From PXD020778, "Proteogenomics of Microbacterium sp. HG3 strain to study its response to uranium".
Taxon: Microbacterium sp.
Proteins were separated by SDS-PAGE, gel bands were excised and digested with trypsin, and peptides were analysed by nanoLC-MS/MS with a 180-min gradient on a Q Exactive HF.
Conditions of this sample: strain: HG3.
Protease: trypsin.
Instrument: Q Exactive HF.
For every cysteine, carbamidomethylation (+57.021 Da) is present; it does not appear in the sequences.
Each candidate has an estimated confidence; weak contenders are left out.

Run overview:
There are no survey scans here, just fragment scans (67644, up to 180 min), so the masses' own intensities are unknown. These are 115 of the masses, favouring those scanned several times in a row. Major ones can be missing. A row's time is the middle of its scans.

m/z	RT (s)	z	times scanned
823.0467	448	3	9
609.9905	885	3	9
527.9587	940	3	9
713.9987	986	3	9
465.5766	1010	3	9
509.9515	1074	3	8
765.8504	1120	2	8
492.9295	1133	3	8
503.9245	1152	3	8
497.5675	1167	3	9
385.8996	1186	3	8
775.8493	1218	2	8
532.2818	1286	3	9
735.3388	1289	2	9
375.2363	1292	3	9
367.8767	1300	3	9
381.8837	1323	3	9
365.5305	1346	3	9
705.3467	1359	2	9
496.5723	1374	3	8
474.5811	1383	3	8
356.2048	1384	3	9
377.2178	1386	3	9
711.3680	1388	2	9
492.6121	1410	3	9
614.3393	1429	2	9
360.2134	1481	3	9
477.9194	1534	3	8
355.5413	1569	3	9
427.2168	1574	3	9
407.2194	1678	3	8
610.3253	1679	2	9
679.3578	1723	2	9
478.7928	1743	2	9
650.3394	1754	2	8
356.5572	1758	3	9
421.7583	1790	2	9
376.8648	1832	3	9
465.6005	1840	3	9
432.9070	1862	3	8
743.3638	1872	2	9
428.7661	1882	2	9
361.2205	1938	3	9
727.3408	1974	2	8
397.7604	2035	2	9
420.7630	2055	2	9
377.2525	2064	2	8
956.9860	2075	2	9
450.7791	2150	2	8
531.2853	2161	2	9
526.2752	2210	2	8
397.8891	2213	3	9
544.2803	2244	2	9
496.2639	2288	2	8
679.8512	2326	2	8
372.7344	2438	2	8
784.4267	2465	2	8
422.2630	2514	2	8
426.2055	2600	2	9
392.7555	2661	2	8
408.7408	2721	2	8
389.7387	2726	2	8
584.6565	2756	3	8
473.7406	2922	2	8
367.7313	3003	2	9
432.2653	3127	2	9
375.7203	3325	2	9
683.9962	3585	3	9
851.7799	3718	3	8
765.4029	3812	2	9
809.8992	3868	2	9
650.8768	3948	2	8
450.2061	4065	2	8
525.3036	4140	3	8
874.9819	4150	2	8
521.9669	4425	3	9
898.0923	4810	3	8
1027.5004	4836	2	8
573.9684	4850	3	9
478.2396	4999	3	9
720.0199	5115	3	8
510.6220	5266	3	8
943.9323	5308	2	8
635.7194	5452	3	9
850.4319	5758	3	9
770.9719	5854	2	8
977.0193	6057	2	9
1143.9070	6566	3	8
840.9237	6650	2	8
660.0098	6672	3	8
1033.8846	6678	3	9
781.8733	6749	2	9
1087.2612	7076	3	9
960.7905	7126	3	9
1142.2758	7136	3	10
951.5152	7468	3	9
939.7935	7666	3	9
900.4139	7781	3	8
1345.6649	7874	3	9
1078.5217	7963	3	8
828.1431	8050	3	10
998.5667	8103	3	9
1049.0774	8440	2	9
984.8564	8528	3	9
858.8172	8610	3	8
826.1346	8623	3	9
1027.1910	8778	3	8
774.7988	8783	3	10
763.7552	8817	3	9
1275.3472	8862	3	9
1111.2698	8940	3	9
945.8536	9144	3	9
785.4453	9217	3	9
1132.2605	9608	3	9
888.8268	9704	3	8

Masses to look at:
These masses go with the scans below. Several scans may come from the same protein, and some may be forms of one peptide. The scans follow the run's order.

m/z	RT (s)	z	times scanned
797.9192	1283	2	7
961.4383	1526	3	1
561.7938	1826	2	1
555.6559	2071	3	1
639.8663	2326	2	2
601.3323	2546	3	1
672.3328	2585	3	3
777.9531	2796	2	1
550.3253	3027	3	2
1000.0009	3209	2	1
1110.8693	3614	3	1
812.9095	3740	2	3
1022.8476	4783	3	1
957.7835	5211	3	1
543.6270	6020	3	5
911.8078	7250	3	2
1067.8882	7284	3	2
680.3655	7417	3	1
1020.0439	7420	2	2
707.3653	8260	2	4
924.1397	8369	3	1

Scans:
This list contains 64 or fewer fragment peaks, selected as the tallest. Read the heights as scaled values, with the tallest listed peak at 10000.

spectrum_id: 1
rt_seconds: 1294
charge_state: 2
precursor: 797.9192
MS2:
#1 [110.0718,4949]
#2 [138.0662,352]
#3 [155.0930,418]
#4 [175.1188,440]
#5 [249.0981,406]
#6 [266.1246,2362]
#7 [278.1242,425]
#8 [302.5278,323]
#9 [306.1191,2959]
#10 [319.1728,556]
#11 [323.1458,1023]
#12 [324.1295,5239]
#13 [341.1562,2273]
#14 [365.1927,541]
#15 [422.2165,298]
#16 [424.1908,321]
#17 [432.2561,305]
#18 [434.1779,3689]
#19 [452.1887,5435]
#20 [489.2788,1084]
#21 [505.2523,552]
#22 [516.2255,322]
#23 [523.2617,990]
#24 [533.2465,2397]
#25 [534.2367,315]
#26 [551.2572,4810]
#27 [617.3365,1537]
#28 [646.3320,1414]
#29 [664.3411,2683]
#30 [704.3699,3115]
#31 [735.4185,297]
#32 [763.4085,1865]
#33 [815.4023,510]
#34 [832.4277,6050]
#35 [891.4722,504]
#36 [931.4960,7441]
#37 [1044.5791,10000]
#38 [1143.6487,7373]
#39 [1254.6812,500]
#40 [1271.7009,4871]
Proposed peptide: EGHQVLVQSGAGLGSR
How sure: 99%
Matched peaks: 175.1188 -> y1 | 319.1728 -> y3 | 432.2561 -> y4 | 489.2788 -> y5 | 617.3365 -> y7 | 704.3699 -> y8 | 832.4277 -> y9 | 931.4960 -> y10 | 1044.5791 -> y11 | 1143.6487 -> y12 | 1271.7009 -> y13 | 324.1295 -> b3 | 452.1887 -> b4 | 551.2572 -> b5 | 664.3411 -> b6 | 763.4085 -> b7 | 891.4722 -> b8 | 815.4023 -> y9-NH3 | 1254.6812 -> y13-NH3 | 306.1191 -> b3-H2O | 434.1779 -> b4-H2O | 533.2465 -> b5-H2O | 646.3320 -> b6-H2O | 424.1908 -> a4 | 523.2617 -> a5 | 735.4185 -> a7 | 266.1246 -> internal-HQ | 323.1458 -> internal-GHQ | 365.1927 -> internal-HQV | 422.2165 -> internal-GHQV | 110.0718 -> imm(H)

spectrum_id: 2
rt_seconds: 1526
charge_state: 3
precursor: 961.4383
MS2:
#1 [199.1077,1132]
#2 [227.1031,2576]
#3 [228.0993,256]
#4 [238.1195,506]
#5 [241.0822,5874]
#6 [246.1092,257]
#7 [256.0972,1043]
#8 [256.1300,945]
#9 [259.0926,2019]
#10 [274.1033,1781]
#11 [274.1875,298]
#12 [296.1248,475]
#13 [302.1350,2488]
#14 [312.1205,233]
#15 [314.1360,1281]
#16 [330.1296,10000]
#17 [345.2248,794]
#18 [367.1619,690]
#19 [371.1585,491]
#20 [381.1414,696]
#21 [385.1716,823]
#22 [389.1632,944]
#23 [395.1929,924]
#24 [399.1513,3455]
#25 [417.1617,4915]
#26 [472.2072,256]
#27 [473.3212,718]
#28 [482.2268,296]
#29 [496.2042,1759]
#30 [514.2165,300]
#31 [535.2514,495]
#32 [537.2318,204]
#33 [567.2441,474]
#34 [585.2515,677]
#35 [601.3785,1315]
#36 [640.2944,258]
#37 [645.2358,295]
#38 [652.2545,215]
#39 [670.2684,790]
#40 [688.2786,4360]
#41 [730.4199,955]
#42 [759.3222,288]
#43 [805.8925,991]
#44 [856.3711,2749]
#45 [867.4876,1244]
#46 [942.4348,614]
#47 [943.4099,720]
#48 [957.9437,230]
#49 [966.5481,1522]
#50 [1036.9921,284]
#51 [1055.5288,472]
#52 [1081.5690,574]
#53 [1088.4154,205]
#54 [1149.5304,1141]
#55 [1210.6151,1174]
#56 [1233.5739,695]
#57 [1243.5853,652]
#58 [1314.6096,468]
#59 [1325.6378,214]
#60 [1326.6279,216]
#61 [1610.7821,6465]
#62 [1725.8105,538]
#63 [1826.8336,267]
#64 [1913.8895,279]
Proposed peptide: (ac)-TDASPAPESASTDPSTDEDVHEQKAVR
How sure: 99%
Matched peaks: 274.1875 -> y2 | 345.2248 -> y3 | 473.3212 -> y4 | 601.3785 -> y5 | 730.4199 -> y6 | 867.4876 -> y7 | 966.5481 -> y8 | 1081.5690 -> y9 | 1210.6151 -> y10 | 1325.6378 -> y11 | 1610.7821 -> y14 | 805.8925 -> y14^2 | 1725.8105 -> y15 | 1826.8336 -> y16 | 1913.8895 -> y17 | 1149.5304 -> y21^2 | 1233.5739 -> y23^2 | 259.0926 -> b2 | 330.1296 -> b3 | 417.1617 -> b4 | 514.2165 -> b5 | 585.2515 -> b6 | 241.0822 -> b2-H2O | 312.1205 -> b3-H2O | 399.1513 -> b4-H2O | 496.2042 -> b5-H2O | 567.2441 -> b6-H2O | 302.1350 -> a3 | 199.1077 -> internal-PE-CO | 227.1031 -> internal-PE | 228.0993 -> internal-SAS-H2O | 238.1195 -> internal-ASP-H2O | 246.1092 -> internal-SAS | 256.1300 -> internal-ASP | 274.1033 -> internal-DAS | 296.1248 -> internal-PES-H2O | 314.1360 -> internal-PES | 371.1585 -> internal-DASP | 385.1716 -> internal-APES | 395.1929 -> internal-PAPE | 472.2072 -> internal-PESAS | 482.2268 -> internal-PAPES | 645.2358 -> internal-PSTDED

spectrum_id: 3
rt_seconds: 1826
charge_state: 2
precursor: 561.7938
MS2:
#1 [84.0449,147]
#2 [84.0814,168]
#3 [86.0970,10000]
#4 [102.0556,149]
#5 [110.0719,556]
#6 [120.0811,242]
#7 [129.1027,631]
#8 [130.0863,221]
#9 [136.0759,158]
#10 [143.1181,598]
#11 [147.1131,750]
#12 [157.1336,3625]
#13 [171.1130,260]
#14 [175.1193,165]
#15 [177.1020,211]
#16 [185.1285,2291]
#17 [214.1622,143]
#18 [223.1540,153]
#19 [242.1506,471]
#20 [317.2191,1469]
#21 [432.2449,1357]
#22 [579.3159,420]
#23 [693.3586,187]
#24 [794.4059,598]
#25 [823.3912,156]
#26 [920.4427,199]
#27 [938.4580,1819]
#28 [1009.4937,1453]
Proposed peptide: IAGSTNFN(deam)GIK
How sure: 99%
Matched peaks: 147.1131 -> y1 | 317.2191 -> y3 | 432.2449 -> y4 | 579.3159 -> y5 | 693.3586 -> y6 | 794.4059 -> y7 | 938.4580 -> y9 | 1009.4937 -> y10 | 185.1285 -> b2 | 242.1506 -> b3 | 129.1027 -> y1-H2O | 130.0863 -> y1-NH3 | 920.4427 -> y9-H2O | 157.1336 -> a2 | 143.1181 -> internal-GI-CO | 171.1130 -> internal-GI | 84.0814 -> imm(K-NH3) | 86.0970 -> imm(L/I) | 120.0811 -> imm(F)

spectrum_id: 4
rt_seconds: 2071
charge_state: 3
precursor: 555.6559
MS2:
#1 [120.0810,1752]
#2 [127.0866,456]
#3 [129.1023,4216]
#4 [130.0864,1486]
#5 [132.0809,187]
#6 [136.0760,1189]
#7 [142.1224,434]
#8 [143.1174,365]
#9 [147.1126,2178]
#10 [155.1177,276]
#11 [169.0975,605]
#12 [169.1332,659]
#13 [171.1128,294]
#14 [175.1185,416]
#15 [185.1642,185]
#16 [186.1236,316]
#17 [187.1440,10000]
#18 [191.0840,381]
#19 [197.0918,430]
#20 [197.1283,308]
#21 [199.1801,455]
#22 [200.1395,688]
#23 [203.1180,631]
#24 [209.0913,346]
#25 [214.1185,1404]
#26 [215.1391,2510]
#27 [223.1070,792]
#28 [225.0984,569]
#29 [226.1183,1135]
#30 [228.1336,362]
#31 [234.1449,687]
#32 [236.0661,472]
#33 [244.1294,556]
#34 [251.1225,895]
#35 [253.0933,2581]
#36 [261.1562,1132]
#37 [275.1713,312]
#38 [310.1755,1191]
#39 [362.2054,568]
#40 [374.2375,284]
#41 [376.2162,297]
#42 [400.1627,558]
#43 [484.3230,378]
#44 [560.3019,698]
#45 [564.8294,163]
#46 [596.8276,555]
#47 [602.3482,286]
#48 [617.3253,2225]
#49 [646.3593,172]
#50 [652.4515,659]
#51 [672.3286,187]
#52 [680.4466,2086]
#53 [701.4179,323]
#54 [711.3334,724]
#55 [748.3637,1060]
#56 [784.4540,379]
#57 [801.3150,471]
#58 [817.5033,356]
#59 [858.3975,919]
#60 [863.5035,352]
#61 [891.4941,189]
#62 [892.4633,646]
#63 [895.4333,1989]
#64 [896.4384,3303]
Proposed peptide: TIRIPVHM(ox)VEVINK
How sure: 99%
Matched peaks: 147.1126 -> y1 | 261.1562 -> y2 | 374.2375 -> y3 | 602.3482 -> y5 | 701.4179 -> y6 | 215.1391 -> b2 | 186.1236 -> b3^2 | 484.3230 -> b4 | 680.4466 -> b6 | 817.5033 -> b7 | 596.8276 -> b10^2 | 646.3593 -> b11^2 | 129.1023 -> y1-H2O | 130.0864 -> y1-NH3 | 244.1294 -> y2-NH3 | 784.4540 -> y7-CH4SO | 197.1283 -> b2-H2O | 187.1440 -> a2 | 652.4515 -> a6
Apparently also in the isolation window: TIFMGPSTQK [z=2] - 275.1713 -> y2 | 362.2054 -> b3 | 376.2162 -> y3 | 560.3019 -> y5 | 617.3253 -> y6 | 748.3637 -> y7 | 895.4333 -> y8

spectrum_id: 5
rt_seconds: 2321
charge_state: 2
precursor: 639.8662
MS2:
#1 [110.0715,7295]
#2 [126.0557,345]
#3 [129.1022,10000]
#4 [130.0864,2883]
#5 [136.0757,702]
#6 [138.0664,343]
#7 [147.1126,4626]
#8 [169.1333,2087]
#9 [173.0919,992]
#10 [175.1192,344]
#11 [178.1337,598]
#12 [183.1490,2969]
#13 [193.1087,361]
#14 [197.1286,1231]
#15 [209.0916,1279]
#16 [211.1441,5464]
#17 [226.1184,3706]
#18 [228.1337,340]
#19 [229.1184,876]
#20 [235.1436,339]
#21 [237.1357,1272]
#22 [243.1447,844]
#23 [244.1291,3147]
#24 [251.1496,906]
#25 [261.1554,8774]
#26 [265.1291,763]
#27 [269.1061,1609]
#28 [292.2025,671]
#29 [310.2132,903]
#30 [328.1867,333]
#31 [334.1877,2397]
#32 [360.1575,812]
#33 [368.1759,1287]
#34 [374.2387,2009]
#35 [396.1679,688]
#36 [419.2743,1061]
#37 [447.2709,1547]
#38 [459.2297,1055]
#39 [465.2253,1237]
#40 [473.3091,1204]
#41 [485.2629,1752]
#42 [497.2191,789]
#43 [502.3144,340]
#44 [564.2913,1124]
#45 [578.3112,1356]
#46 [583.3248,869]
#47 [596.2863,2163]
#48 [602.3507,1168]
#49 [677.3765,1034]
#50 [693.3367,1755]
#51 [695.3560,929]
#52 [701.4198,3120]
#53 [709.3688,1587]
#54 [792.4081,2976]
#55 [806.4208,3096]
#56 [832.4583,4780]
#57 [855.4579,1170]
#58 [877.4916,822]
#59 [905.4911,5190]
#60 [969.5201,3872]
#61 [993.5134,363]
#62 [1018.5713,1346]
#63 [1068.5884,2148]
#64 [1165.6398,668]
Against scan 4, this peptide measures about 386.23 Da lighter. The peaks in common include scan 4's y1, y2, y3, y5 and y6.
Proposed peptide: IPVHMVEVINK
How sure: 99%
Matched peaks: 147.1126 -> y1 | 261.1554 -> y2 | 374.2387 -> y3 | 473.3091 -> y4 | 602.3507 -> y5 | 701.4198 -> y6 | 832.4583 -> y7 | 969.5201 -> y8 | 485.2629 -> y8^2 | 1068.5884 -> y9 | 1165.6398 -> y10 | 583.3248 -> y10^2 | 211.1441 -> b2 | 310.2132 -> b3 | 447.2709 -> b4 | 578.3112 -> b5 | 677.3765 -> b6 | 806.4208 -> b7 | 905.4911 -> b8 | 1018.5713 -> b9 | 129.1022 -> y1-H2O | 130.0864 -> y1-NH3 | 243.1447 -> y2-H2O | 244.1291 -> y2-NH3 | 292.2025 -> b3-H2O | 183.1490 -> a2 | 419.2743 -> a4 | 877.4916 -> a8 | 169.1333 -> internal-PV-CO | 197.1286 -> internal-PV | 228.1337 -> internal-IN | 229.1184 -> internal-VE | 237.1357 -> internal-VH | 269.1061 -> internal-HM | 328.1867 -> internal-VEV | 334.1877 -> internal-PVH | 360.1575 -> internal-MVE | 368.1759 -> internal-VHM | 459.2297 -> internal-MVEV | 465.2253 -> internal-PVHM | 497.2191 -> internal-HMVE | 693.3367 -> internal-PVHMVE | 110.0715 -> imm(H)

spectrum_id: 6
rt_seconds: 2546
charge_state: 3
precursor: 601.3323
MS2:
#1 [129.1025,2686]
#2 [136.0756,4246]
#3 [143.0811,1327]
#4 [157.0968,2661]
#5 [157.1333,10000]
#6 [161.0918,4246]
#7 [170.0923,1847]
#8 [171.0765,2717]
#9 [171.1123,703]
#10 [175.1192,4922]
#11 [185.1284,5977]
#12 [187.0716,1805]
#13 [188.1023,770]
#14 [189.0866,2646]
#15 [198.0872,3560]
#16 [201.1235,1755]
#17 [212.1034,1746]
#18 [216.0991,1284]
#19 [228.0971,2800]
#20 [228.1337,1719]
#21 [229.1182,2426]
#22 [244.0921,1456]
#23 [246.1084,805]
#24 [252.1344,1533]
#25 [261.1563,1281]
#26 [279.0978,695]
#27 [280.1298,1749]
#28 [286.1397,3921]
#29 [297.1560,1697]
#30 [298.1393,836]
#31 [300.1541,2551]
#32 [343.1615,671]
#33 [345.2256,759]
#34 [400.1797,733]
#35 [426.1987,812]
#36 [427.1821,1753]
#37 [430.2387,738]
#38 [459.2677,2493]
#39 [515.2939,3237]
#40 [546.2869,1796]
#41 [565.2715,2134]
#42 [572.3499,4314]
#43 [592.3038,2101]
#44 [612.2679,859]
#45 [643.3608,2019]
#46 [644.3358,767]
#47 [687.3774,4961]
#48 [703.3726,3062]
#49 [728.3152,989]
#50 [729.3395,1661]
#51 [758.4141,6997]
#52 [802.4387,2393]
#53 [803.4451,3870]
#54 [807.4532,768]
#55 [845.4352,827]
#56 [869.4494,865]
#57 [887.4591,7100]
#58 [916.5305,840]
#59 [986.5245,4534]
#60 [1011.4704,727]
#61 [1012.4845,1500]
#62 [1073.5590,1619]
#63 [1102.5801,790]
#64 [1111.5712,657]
Proposed peptide: TSGTAVTASVLEVRPTGR
How sure: 90%
Matched peaks: 175.1192 -> y1 | 430.2387 -> y4 | 643.3608 -> y12^2 | 807.4532 -> y16^2 | 189.0866 -> b2 | 246.1084 -> b3 | 171.0765 -> b2-H2O | 228.0971 -> b3-H2O | 400.1797 -> b5-H2O | 161.0918 -> a2

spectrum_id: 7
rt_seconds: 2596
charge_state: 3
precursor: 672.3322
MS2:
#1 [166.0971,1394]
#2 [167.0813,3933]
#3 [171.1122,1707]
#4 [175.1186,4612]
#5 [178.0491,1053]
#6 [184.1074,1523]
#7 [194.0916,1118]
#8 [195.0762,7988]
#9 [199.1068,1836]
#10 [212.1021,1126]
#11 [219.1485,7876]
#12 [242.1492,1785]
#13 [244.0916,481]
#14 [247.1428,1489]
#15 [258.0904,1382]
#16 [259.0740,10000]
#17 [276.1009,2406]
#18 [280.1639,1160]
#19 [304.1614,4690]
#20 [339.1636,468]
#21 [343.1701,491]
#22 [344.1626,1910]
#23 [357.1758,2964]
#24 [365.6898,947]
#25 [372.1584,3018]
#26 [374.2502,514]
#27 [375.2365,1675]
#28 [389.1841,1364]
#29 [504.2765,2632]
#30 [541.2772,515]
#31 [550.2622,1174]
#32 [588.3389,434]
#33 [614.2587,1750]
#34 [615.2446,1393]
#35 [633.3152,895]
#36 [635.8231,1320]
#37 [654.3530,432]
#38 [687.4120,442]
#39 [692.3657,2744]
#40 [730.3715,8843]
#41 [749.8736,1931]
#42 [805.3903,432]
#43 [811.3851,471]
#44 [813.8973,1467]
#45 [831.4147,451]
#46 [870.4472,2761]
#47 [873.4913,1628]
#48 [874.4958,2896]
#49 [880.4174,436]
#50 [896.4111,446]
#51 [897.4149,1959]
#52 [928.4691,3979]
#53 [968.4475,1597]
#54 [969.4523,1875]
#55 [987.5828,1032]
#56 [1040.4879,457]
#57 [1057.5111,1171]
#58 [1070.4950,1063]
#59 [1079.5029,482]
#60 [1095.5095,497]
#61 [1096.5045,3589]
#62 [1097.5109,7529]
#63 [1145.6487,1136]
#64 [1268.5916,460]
Proposed peptide: QM(ox)LQDLGREPTPEELSR
How sure: 99%
Matched peaks: 175.1186 -> y1 | 375.2365 -> y3 | 504.2765 -> y4 | 633.3152 -> y5 | 730.3715 -> y6 | 365.6898 -> y6^2 | 831.4147 -> y7 | 928.4691 -> y8 | 1057.5111 -> y9 | 635.8231 -> y11^2 | 692.3657 -> y12^2 | 749.8736 -> y13^2 | 813.8973 -> y14^2 | 870.4472 -> y15^2 | 276.1009 -> b2 | 389.1841 -> b3 | 357.1758 -> y6-NH3^2 | 1040.4879 -> y9-NH3 | 805.3903 -> y14-NH3^2 | 212.1021 -> b2-CH4SO | 258.0904 -> b2-H2O | 259.0740 -> b2-NH3 | 372.1584 -> b3-NH3 | 614.2587 -> b5-H2O | 615.2446 -> b5-NH3 | 1070.4950 -> b9-NH3 | 1268.5916 -> b11-NH3 | 171.1122 -> internal-LG | 199.1068 -> internal-PT | 242.1492 -> internal-LQ | 244.0916 -> internal-QD | 343.1701 -> internal-GRE

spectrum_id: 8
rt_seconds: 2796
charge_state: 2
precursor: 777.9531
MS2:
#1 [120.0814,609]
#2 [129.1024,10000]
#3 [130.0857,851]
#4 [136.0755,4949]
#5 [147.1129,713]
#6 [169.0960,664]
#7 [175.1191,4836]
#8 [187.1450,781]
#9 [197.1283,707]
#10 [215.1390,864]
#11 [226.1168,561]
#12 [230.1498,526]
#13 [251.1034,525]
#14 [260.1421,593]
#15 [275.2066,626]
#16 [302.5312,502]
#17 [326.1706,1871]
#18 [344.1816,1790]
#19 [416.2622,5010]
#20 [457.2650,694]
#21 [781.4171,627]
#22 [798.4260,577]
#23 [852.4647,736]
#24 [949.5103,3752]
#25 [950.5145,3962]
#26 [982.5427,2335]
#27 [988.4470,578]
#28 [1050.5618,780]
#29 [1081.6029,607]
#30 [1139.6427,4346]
Proposed peptide: ITELVAIRQDQLR
How sure: 90%
Matched peaks: 175.1191 -> y1 | 416.2622 -> y3 | 215.1390 -> b2 | 344.1816 -> b3 | 457.2650 -> b4 | 1139.6427 -> b10 | 798.4260 -> y6-NH3 | 982.5427 -> y8-NH3 | 1081.6029 -> y9-NH3 | 197.1283 -> b2-H2O | 326.1706 -> b3-H2O | 187.1450 -> a2

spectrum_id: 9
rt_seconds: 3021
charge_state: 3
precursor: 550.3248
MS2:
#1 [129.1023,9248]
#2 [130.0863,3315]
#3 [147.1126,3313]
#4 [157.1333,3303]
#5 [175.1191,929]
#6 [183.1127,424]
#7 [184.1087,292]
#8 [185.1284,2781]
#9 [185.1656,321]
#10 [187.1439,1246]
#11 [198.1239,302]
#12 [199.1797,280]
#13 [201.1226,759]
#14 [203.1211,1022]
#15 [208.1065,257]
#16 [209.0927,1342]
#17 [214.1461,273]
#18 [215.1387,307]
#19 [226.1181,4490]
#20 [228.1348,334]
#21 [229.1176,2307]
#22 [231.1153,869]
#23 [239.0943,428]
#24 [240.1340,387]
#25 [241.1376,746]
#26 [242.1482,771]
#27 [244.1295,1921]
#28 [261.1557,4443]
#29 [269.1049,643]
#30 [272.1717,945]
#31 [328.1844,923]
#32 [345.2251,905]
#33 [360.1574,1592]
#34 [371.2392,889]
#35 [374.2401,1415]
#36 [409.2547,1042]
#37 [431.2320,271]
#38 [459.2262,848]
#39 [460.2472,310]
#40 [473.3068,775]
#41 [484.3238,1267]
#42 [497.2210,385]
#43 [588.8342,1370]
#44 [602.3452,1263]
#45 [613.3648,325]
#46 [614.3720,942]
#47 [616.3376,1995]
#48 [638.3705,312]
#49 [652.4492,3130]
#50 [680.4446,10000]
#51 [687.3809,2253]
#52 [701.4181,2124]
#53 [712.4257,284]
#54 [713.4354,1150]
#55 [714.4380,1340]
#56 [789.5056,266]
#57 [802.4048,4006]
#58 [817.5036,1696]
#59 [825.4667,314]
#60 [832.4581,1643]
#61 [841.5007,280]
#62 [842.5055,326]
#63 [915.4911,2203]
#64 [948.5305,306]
Relative to scan 4, the neutral mass is about 15.99 Da lighter. Shared peaks include scan 4's b4, b6, b7, y1, y2, y3, y5 and y6. Shifted by that mass, divided by the ion's charge: that scan's b10^2 to 588.8342, b11^2 to 638.3705.
Proposed peptide: TIRIPVHMVEVINK
How sure: 99%
Matched peaks: 147.1126 -> y1 | 261.1557 -> y2 | 374.2401 -> y3 | 473.3068 -> y4 | 602.3452 -> y5 | 701.4181 -> y6 | 832.4581 -> y7 | 215.1387 -> b2 | 371.2392 -> b3 | 484.3238 -> b4 | 680.4446 -> b6 | 817.5036 -> b7 | 409.2547 -> b7^2 | 588.8342 -> b10^2 | 638.3705 -> b11^2 | 129.1023 -> y1-H2O | 130.0863 -> y1-NH3 | 244.1295 -> y2-NH3 | 187.1439 -> a2 | 652.4492 -> a6 | 789.5056 -> a7 | 201.1226 -> internal-VE-CO | 203.1211 -> internal-MV-CO | 228.1348 -> internal-IN | 229.1176 -> internal-VE | 231.1153 -> internal-MV | 269.1049 -> internal-HM | 328.1844 -> internal-VEV | 360.1574 -> internal-MVE | 459.2262 -> internal-MVEV
Apparently also in the isolation window: AIIDAGVDVAR [z=2] - 175.1191 -> y1 | 185.1284 -> b2 | 345.2251 -> y3 | 460.2472 -> y4 | 616.3376 -> y6 | 687.3809 -> y7 | 802.4048 -> y8 | 915.4911 -> y9

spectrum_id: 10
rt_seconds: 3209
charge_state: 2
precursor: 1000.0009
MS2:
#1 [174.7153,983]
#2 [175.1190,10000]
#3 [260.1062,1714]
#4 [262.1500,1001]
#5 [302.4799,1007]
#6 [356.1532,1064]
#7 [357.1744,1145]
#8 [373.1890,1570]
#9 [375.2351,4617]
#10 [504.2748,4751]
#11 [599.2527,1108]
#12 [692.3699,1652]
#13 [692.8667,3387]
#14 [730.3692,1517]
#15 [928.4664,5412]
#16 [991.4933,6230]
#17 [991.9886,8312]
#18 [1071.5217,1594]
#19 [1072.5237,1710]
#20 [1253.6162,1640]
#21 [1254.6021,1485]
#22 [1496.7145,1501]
Relative to scan 7, this peptide measures about 15.99 Da lighter. The peaks in common include that scan's y1, y3, y4, y6, y8 and y12^2. Moved by the same mass: that scan's b2 to 260.1062, b3 to 373.1890.
Proposed peptide: QMLQDLGREPTPEELSR
How sure: 99%
Matched peaks: 175.1190 -> y1 | 262.1500 -> y2 | 375.2351 -> y3 | 504.2748 -> y4 | 730.3692 -> y6 | 928.4664 -> y8 | 692.3699 -> y12^2 | 260.1062 -> b2 | 373.1890 -> b3 | 1071.5217 -> b9 | 1253.6162 -> y11-NH3 | 599.2527 -> b5-NH3 | 991.4933 -> precursor-NH3^2 | 357.1744 -> internal-LQD | 991.9886 -> precursor-NH3^2 13C | 1072.5237 -> b9 13C

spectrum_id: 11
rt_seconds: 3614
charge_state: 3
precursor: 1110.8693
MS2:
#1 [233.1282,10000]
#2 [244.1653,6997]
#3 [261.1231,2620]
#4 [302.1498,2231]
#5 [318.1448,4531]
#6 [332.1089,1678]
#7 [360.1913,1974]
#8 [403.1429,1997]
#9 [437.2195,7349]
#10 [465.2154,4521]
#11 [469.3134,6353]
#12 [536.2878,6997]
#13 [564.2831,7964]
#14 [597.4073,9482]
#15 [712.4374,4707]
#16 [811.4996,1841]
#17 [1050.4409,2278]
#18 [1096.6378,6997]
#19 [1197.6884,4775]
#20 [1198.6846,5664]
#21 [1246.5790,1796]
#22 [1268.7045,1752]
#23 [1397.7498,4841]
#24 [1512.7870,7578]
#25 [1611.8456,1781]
Proposed peptide: FGPYVQENDPVSEDAAVDEATGEVVDKPKPK
How sure: 99%
Matched peaks: 244.1653 -> y2 | 469.3134 -> y4 | 597.4073 -> y5 | 712.4374 -> y6 | 811.4996 -> y7 | 1096.6378 -> y10 | 1197.6884 -> y11 | 1268.7045 -> y12 | 1397.7498 -> y13 | 1512.7870 -> y14 | 1611.8456 -> y15 | 302.1498 -> b3 | 465.2154 -> b4 | 564.2831 -> b5 | 1050.4409 -> b9 | 1246.5790 -> b11 | 437.2195 -> a4 | 536.2878 -> a5 | 233.1282 -> internal-PY-CO | 261.1231 -> internal-PY | 318.1448 -> internal-GPY | 332.1089 -> internal-SED | 360.1913 -> internal-PYV | 403.1429 -> internal-SEDA | 1198.6846 -> y11 13C

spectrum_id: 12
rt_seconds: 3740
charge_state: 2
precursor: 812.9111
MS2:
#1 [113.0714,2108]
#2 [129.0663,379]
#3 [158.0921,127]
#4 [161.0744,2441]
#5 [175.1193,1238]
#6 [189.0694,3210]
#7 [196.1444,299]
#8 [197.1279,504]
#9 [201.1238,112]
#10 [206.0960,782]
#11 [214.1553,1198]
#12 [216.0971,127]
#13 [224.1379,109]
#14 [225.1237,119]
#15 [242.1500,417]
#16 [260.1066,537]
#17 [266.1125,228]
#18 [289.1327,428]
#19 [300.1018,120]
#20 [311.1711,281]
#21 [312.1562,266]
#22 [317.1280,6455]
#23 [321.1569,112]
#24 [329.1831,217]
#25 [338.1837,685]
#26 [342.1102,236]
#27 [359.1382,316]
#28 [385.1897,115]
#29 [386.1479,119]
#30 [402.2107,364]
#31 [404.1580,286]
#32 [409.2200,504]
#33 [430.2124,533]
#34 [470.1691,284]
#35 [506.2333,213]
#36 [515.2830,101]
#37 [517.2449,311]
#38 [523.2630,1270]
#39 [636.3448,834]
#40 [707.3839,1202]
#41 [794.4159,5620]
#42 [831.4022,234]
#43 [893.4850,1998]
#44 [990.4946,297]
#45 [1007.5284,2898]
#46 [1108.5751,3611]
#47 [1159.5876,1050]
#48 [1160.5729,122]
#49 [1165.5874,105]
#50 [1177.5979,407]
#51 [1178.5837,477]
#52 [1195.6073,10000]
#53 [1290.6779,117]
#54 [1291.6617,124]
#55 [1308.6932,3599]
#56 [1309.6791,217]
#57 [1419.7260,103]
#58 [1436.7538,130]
Proposed peptide: GMQISTNVSALNAYR
How sure: 99%
Matched peaks: 175.1193 -> y1 | 338.1837 -> y2 | 409.2200 -> y3 | 523.2630 -> y4 | 636.3448 -> y5 | 707.3839 -> y6 | 794.4159 -> y7 | 893.4850 -> y8 | 1007.5284 -> y9 | 1108.5751 -> y10 | 1195.6073 -> y11 | 1308.6932 -> y12 | 1436.7538 -> y13 | 189.0694 -> b2 | 317.1280 -> b3 | 430.2124 -> b4 | 517.2449 -> b5 | 831.4022 -> b8 | 158.0921 -> y1-NH3 | 321.1569 -> y2-NH3 | 506.2333 -> y4-NH3 | 990.4946 -> y9-NH3 | 1177.5979 -> y11-H2O | 1178.5837 -> y11-NH3 | 1290.6779 -> y12-H2O | 1291.6617 -> y12-NH3 | 1419.7260 -> y13-NH3 | 300.1018 -> b3-NH3 | 161.0744 -> a2 | 289.1327 -> a3 | 201.1238 -> internal-IS | 214.1553 -> internal-QI-CO | 216.0971 -> internal-TN | 242.1500 -> internal-QI | 260.1066 -> internal-MQ | 311.1711 -> internal-QIS-H2O | 329.1831 -> internal-QIS

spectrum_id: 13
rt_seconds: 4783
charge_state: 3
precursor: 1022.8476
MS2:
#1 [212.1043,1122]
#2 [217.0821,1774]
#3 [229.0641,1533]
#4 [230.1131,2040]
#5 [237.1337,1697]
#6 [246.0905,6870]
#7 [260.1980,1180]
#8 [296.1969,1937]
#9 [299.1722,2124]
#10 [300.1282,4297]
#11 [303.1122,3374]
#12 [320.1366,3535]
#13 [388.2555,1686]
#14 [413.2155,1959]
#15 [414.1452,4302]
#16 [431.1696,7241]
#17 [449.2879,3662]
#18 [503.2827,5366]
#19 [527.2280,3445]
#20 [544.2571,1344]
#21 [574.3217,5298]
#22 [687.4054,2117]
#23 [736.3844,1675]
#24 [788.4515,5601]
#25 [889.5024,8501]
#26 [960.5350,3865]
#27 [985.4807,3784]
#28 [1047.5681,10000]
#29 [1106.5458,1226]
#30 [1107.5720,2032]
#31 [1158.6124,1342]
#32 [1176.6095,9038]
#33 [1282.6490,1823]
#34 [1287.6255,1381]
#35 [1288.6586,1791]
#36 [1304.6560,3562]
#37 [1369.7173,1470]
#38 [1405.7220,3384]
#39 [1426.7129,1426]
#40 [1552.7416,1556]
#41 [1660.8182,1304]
Proposed peptide: MNGQILDGRPSISGSFTQESATTLADQLK via the M+1 peak
How sure: 99%
Matched peaks: 260.1980 -> y2 | 388.2555 -> y3 | 503.2827 -> y4 | 574.3217 -> y5 | 687.4054 -> y6 | 788.4515 -> y7 | 889.5024 -> y8 | 960.5350 -> y9 | 1047.5681 -> y10 | 1176.6095 -> y11 | 1304.6560 -> y12 | 1405.7220 -> y13 | 246.0905 -> b2 | 303.1122 -> b3 | 431.1696 -> b4 | 544.2571 -> b5 | 985.4807 -> b9 | 1282.6490 -> b12 | 1426.7129 -> b14 | 1660.8182 -> b16 | 1158.6124 -> y11-H2O | 1287.6255 -> y12-NH3 | 229.0641 -> b2-NH3 | 414.1452 -> b4-NH3 | 527.2280 -> b5-NH3 | 212.1043 -> internal-TQ-H2O | 217.0821 -> internal-ES | 230.1131 -> internal-TQ | 299.1722 -> internal-GQI | 300.1282 -> internal-NGQ | 413.2155 -> internal-NGQI

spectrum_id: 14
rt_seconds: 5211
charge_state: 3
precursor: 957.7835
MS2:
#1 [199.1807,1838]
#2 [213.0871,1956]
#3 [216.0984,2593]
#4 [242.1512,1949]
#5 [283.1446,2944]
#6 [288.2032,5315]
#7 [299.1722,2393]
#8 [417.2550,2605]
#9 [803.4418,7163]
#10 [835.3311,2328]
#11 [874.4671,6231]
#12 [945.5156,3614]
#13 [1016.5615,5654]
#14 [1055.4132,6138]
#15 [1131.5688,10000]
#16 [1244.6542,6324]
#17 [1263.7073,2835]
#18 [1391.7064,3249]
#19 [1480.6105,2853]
Proposed peptide: M(ox)RDEATDYGPDAAAFLDAAAGTLDGGKR
How sure: 90%
Matched peaks: 417.2550 -> y4 | 803.4418 -> y8 | 874.4671 -> y9 | 945.5156 -> y10 | 1016.5615 -> y11 | 1131.5688 -> y12 | 1244.6542 -> y13 | 1391.7064 -> y14 | 835.3311 -> b7 | 1055.4132 -> b9 | 1480.6105 -> b14 | 213.0871 -> internal-PD

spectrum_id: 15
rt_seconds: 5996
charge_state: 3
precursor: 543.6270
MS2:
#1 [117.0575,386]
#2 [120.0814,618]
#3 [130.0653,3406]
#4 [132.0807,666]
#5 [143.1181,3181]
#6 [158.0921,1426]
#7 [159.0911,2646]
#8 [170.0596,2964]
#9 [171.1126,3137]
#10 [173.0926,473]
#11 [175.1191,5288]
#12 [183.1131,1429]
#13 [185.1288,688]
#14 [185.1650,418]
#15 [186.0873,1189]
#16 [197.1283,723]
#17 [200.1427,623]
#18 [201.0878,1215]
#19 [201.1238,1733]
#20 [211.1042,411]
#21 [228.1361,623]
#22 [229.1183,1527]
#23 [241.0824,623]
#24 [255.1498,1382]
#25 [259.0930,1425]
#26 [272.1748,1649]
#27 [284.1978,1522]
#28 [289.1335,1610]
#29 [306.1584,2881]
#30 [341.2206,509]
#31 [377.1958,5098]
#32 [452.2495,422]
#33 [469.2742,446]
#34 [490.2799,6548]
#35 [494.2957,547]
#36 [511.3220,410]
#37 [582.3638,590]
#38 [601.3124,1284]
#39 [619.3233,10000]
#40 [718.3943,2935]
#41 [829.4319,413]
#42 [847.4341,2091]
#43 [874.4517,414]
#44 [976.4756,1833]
Proposed peptide: VALLNAAEEVELAMR
How sure: 99%
Matched peaks: 175.1191 -> y1 | 306.1584 -> y2 | 377.1958 -> y3 | 490.2799 -> y4 | 619.3233 -> y5 | 718.3943 -> y6 | 847.4341 -> y7 | 976.4756 -> y8 | 171.1126 -> b2 | 284.1978 -> b3 | 511.3220 -> b5 | 582.3638 -> b6 | 158.0921 -> y1-NH3 | 289.1335 -> y2-NH3 | 601.3124 -> y5-H2O | 494.2957 -> b5-NH3 | 143.1181 -> a2 | 173.0926 -> internal-AE-CO | 185.1288 -> internal-AL | 186.0873 -> internal-NA | 201.0878 -> internal-AE | 201.1238 -> internal-EV-CO | 228.1361 -> internal-LN | 229.1183 -> internal-EV | 241.0824 -> internal-EE-H2O | 259.0930 -> internal-EE | 341.2206 -> internal-LLN

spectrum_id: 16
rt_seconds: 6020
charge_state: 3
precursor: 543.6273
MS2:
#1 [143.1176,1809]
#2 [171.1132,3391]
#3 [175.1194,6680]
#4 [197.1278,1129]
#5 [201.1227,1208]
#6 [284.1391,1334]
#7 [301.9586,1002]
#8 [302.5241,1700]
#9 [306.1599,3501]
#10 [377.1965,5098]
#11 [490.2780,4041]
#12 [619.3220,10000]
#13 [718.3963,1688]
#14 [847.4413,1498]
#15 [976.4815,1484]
The same precursor as scan 15 and at about the same time. Shared peaks include that scan's y1, y2, y3, y4, y5, y6, y7 and y8.
Proposed peptide: VALLNAAEEVELAMR
How sure: 99%
Matched peaks: 175.1194 -> y1 | 306.1599 -> y2 | 377.1965 -> y3 | 490.2780 -> y4 | 619.3220 -> y5 | 718.3963 -> y6 | 847.4413 -> y7 | 976.4815 -> y8 | 171.1132 -> b2 | 143.1176 -> a2

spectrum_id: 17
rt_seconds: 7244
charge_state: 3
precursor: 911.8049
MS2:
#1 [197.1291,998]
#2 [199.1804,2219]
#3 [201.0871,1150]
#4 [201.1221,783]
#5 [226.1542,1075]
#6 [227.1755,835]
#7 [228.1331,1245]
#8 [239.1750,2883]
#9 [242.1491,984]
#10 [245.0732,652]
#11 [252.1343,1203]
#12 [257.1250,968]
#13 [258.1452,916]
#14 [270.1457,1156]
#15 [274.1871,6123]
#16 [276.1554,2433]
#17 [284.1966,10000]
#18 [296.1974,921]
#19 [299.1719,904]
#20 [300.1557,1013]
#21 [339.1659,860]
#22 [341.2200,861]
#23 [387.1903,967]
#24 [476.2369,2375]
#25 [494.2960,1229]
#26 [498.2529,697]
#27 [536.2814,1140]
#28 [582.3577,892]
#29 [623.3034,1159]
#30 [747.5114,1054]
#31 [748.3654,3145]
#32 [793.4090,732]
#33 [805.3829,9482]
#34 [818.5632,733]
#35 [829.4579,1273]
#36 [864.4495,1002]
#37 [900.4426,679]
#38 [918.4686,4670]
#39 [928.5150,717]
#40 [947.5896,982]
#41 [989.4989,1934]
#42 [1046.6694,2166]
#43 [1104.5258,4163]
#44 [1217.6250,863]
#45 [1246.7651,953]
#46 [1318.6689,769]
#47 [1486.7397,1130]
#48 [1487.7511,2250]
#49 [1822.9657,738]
Proposed peptide: VALLNAAEEVELAM(ox)RIEAGLFAEEK via the M+1 peak
How sure: 50%
Competing matches: VALLN(deam)AAEEVELAM(ox)RIEAGLFAEEK, 40%
Matched peaks for the leading candidate: 276.1554 -> y2 | 476.2369 -> y4 | 623.3034 -> y5 | 793.4090 -> y7 | 864.4495 -> y8 | 284.1966 -> b3 | 582.3577 -> b6 | 258.1452 -> y2-H2O | 387.1903 -> y3-H2O | 494.2960 -> b5-NH3 | 242.1491 -> internal-AGL | 257.1250 -> internal-NAA | 299.1719 -> internal-LNA | 341.2200 -> internal-LLN

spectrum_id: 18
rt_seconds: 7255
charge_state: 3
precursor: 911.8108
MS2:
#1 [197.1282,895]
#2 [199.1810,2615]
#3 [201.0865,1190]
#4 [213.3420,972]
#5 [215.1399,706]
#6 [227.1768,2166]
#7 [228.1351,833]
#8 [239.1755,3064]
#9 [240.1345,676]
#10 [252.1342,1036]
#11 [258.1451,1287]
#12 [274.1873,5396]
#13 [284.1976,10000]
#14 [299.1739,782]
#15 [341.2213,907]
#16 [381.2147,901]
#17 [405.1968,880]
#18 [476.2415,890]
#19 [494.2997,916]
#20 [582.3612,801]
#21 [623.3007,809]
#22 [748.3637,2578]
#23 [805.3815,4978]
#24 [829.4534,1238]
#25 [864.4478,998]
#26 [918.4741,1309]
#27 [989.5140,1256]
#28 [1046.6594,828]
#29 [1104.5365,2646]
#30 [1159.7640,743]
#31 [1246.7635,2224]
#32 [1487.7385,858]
Proposed peptide: VALLNAAEEVELAM(ox)RIEAGLFAEEK via the M+1 peak
How sure: 90%
Matched peaks: 405.1968 -> y3 | 476.2415 -> y4 | 623.3007 -> y5 | 864.4478 -> y8 | 284.1976 -> b3 | 582.3612 -> b6 | 258.1451 -> y2-H2O | 494.2997 -> b5-NH3 | 299.1739 -> internal-LNA | 341.2213 -> internal-LLN

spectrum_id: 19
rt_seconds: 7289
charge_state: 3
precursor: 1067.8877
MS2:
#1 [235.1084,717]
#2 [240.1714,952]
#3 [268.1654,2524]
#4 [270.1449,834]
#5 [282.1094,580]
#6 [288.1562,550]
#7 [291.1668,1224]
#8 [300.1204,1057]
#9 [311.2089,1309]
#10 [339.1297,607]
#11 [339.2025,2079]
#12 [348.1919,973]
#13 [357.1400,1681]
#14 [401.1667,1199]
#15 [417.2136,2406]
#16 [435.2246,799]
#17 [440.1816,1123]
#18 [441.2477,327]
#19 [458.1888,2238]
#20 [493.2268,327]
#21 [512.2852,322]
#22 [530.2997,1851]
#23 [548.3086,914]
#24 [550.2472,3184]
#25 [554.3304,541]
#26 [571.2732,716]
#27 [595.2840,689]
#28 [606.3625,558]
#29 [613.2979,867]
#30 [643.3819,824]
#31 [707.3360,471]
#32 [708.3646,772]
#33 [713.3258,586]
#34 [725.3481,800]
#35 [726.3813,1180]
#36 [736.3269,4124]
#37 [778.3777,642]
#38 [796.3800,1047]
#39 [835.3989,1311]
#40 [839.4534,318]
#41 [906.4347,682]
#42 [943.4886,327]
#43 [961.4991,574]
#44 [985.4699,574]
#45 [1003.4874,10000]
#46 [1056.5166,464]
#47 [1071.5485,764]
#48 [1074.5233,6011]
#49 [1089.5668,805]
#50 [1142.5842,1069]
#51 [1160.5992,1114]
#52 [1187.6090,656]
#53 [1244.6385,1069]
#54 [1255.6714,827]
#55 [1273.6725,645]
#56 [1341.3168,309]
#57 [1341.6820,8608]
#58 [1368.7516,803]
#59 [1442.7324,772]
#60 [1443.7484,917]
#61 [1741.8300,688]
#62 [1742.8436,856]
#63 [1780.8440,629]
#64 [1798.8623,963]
Proposed peptide: unidentified

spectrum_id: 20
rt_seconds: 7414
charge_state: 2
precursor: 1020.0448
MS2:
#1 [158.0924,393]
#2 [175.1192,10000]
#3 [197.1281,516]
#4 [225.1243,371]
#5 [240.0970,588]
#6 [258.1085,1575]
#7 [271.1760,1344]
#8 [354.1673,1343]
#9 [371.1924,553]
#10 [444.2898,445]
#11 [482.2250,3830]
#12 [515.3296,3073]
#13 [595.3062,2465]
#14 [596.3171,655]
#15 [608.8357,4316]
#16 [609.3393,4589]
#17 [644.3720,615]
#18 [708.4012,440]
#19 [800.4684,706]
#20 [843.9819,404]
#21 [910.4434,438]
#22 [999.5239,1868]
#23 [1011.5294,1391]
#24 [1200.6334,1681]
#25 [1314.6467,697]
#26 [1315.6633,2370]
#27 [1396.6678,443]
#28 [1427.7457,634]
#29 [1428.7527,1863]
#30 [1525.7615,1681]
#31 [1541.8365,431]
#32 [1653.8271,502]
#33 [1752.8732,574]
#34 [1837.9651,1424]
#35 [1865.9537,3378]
Proposed peptide: (pyro)-QLEQLLDSLSEREAGVIR
How sure: 99%
Matched peaks: 175.1192 -> y1 | 444.2898 -> y4 | 515.3296 -> y5 | 644.3720 -> y6 | 800.4684 -> y7 | 608.8357 -> y11^2 | 225.1243 -> b2 | 354.1673 -> b3 | 482.2250 -> b4 | 595.3062 -> b5 | 708.4012 -> b6 | 910.4434 -> b8 | 158.0924 -> y1-NH3 | 271.1760 -> y2-NH3 | 999.5239 -> y9-NH3 | 1314.6467 -> y12-NH3 | 1427.7457 -> y13-NH3 | 197.1281 -> a2 | 1011.5294 -> precursor-NH3^2 | 240.0970 -> internal-EQ-H2O | 258.1085 -> internal-EQ | 371.1924 -> internal-LEQ | 609.3393 -> y11^2 13C

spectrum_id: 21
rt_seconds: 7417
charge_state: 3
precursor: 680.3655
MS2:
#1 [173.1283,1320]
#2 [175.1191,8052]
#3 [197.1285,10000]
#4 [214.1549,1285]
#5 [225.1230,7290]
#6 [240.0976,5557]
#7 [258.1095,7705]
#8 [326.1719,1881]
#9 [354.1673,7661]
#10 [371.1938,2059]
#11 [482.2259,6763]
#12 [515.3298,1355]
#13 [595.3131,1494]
The same neutral mass as scan 20, in a different charge state and at about the same time. The peaks in common include that scan's b2, b3, b4, b5, y1 and y5.
Proposed peptide: (pyro)-QLEQLLDSLSEREAGVIR
How sure: 90%
Matched peaks: 175.1191 -> y1 | 515.3298 -> y5 | 225.1230 -> b2 | 354.1673 -> b3 | 482.2259 -> b4 | 595.3131 -> b5 | 197.1285 -> a2 | 326.1719 -> a3 | 240.0976 -> internal-EQ-H2O | 258.1095 -> internal-EQ | 371.1938 -> internal-LEQ

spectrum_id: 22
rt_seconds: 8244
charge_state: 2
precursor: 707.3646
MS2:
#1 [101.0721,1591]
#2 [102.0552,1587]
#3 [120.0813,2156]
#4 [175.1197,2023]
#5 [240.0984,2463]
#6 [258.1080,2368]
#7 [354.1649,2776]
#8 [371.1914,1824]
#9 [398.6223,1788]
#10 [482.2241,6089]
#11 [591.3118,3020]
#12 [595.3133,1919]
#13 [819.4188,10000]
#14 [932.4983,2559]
Compared with scan 21, this peptide measures about 625.36 Da lighter. Recurring here: that scan's b3, b4, b5 and y1.
Proposed peptide: (pyro)-QLEQLLDSLSER
How sure: 90%
Matched peaks: 175.1197 -> y1 | 591.3118 -> y5 | 819.4188 -> y7 | 932.4983 -> y8 | 354.1649 -> b3 | 482.2241 -> b4 | 595.3133 -> b5 | 240.0984 -> internal-EQ-H2O | 258.1080 -> internal-EQ | 371.1914 -> internal-LEQ | 101.0721 -> imm(Q) | 102.0552 -> imm(E)

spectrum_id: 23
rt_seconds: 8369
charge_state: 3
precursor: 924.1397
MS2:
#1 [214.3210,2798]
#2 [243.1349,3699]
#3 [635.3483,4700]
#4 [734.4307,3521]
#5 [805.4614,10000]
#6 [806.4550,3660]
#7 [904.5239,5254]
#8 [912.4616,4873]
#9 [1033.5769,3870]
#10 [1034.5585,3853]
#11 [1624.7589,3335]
Proposed peptide: TGPLGPNQFPIDEEELEVAVIEAFR
How sure: 90%
Matched peaks: 635.3483 -> y5 | 734.4307 -> y6 | 805.4614 -> y7 | 904.5239 -> y8 | 1033.5769 -> y9 | 912.4616 -> b9 | 1624.7589 -> b15 | 243.1349 -> internal-EL

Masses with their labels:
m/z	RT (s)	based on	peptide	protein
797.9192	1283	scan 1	EGHQVLVQSGAGLGSR	-
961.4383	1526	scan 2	(ac)-TDASPAPESASTDPSTDEDVHEQKAVR	-
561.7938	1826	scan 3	IAGSTNFN(deam)GIK	Flagellin (A0AAD3X1E7)
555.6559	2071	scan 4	TIRIPVHM(ox)VEVINK	RNA polymerase sigma factor (A0ACD4BAZ8)
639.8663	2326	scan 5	IPVHMVEVINK	RNA polymerase sigma factor (A0ACD4BAZ8)
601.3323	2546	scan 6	TSGTAVTASVLEVRPTGR	-
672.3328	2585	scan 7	QM(ox)LQDLGREPTPEELSR	RNA polymerase sigma factor (A0ACD4BAZ8)
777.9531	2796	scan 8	ITELVAIRQDQLR	-
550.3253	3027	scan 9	TIRIPVHMVEVINK	RNA polymerase sigma factor (A0ACD4BAZ8)
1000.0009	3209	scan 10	QMLQDLGREPTPEELSR	RNA polymerase sigma factor (A0ACD4BAZ8)
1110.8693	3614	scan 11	FGPYVQENDPVSEDAAVDEATGEVVDKPKPK	-
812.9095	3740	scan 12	GMQISTNVSALNAYR	Flagellin (A0AAD3X1E7)
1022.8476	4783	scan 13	MNGQILDGRPSISGSFTQESATTLADQLK via the M+1 peak	-
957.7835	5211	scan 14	M(ox)RDEATDYGPDAAAFLDAAAGTLDGGKR	-
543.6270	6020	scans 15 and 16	VALLNAAEEVELAMR	RNA polymerase sigma factor (A0ACD4BAZ8)
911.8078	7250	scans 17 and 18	VALLNAAEEVELAM(ox)RIEAGLFAEEK via the M+1 peak	RNA polymerase sigma factor (A0ACD4BAZ8)
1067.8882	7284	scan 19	unknown	-
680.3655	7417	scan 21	(pyro)-QLEQLLDSLSEREAGVIR	RNA polymerase sigma factor (A0ACD4BAZ8)
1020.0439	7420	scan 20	(pyro)-QLEQLLDSLSEREAGVIR	RNA polymerase sigma factor (A0ACD4BAZ8)
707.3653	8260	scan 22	(pyro)-QLEQLLDSLSER	RNA polymerase sigma factor (A0ACD4BAZ8)
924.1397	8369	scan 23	TGPLGPNQFPIDEEELEVAVIEAFR	-

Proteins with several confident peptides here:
- Scans 3 and 12: 2 peptides of Flagellin (F6W70_14100, A0AAD3X1E7, Microbacterium maritypicum). These scans cover residues 2-16 and 126-136 of its 276 residues.
- Scans 4, 5, 7, 9, 10, 15, 16, 17, 18, 20, 21 and 22: 7 peptides of RNA polymerase sigma factor (NMQ05_08380, A0ACD4BAZ8, Microbacterium maritypicum). These scans cover residues 124-148, 249-262, 269-285 and 343-360 of its 412 residues.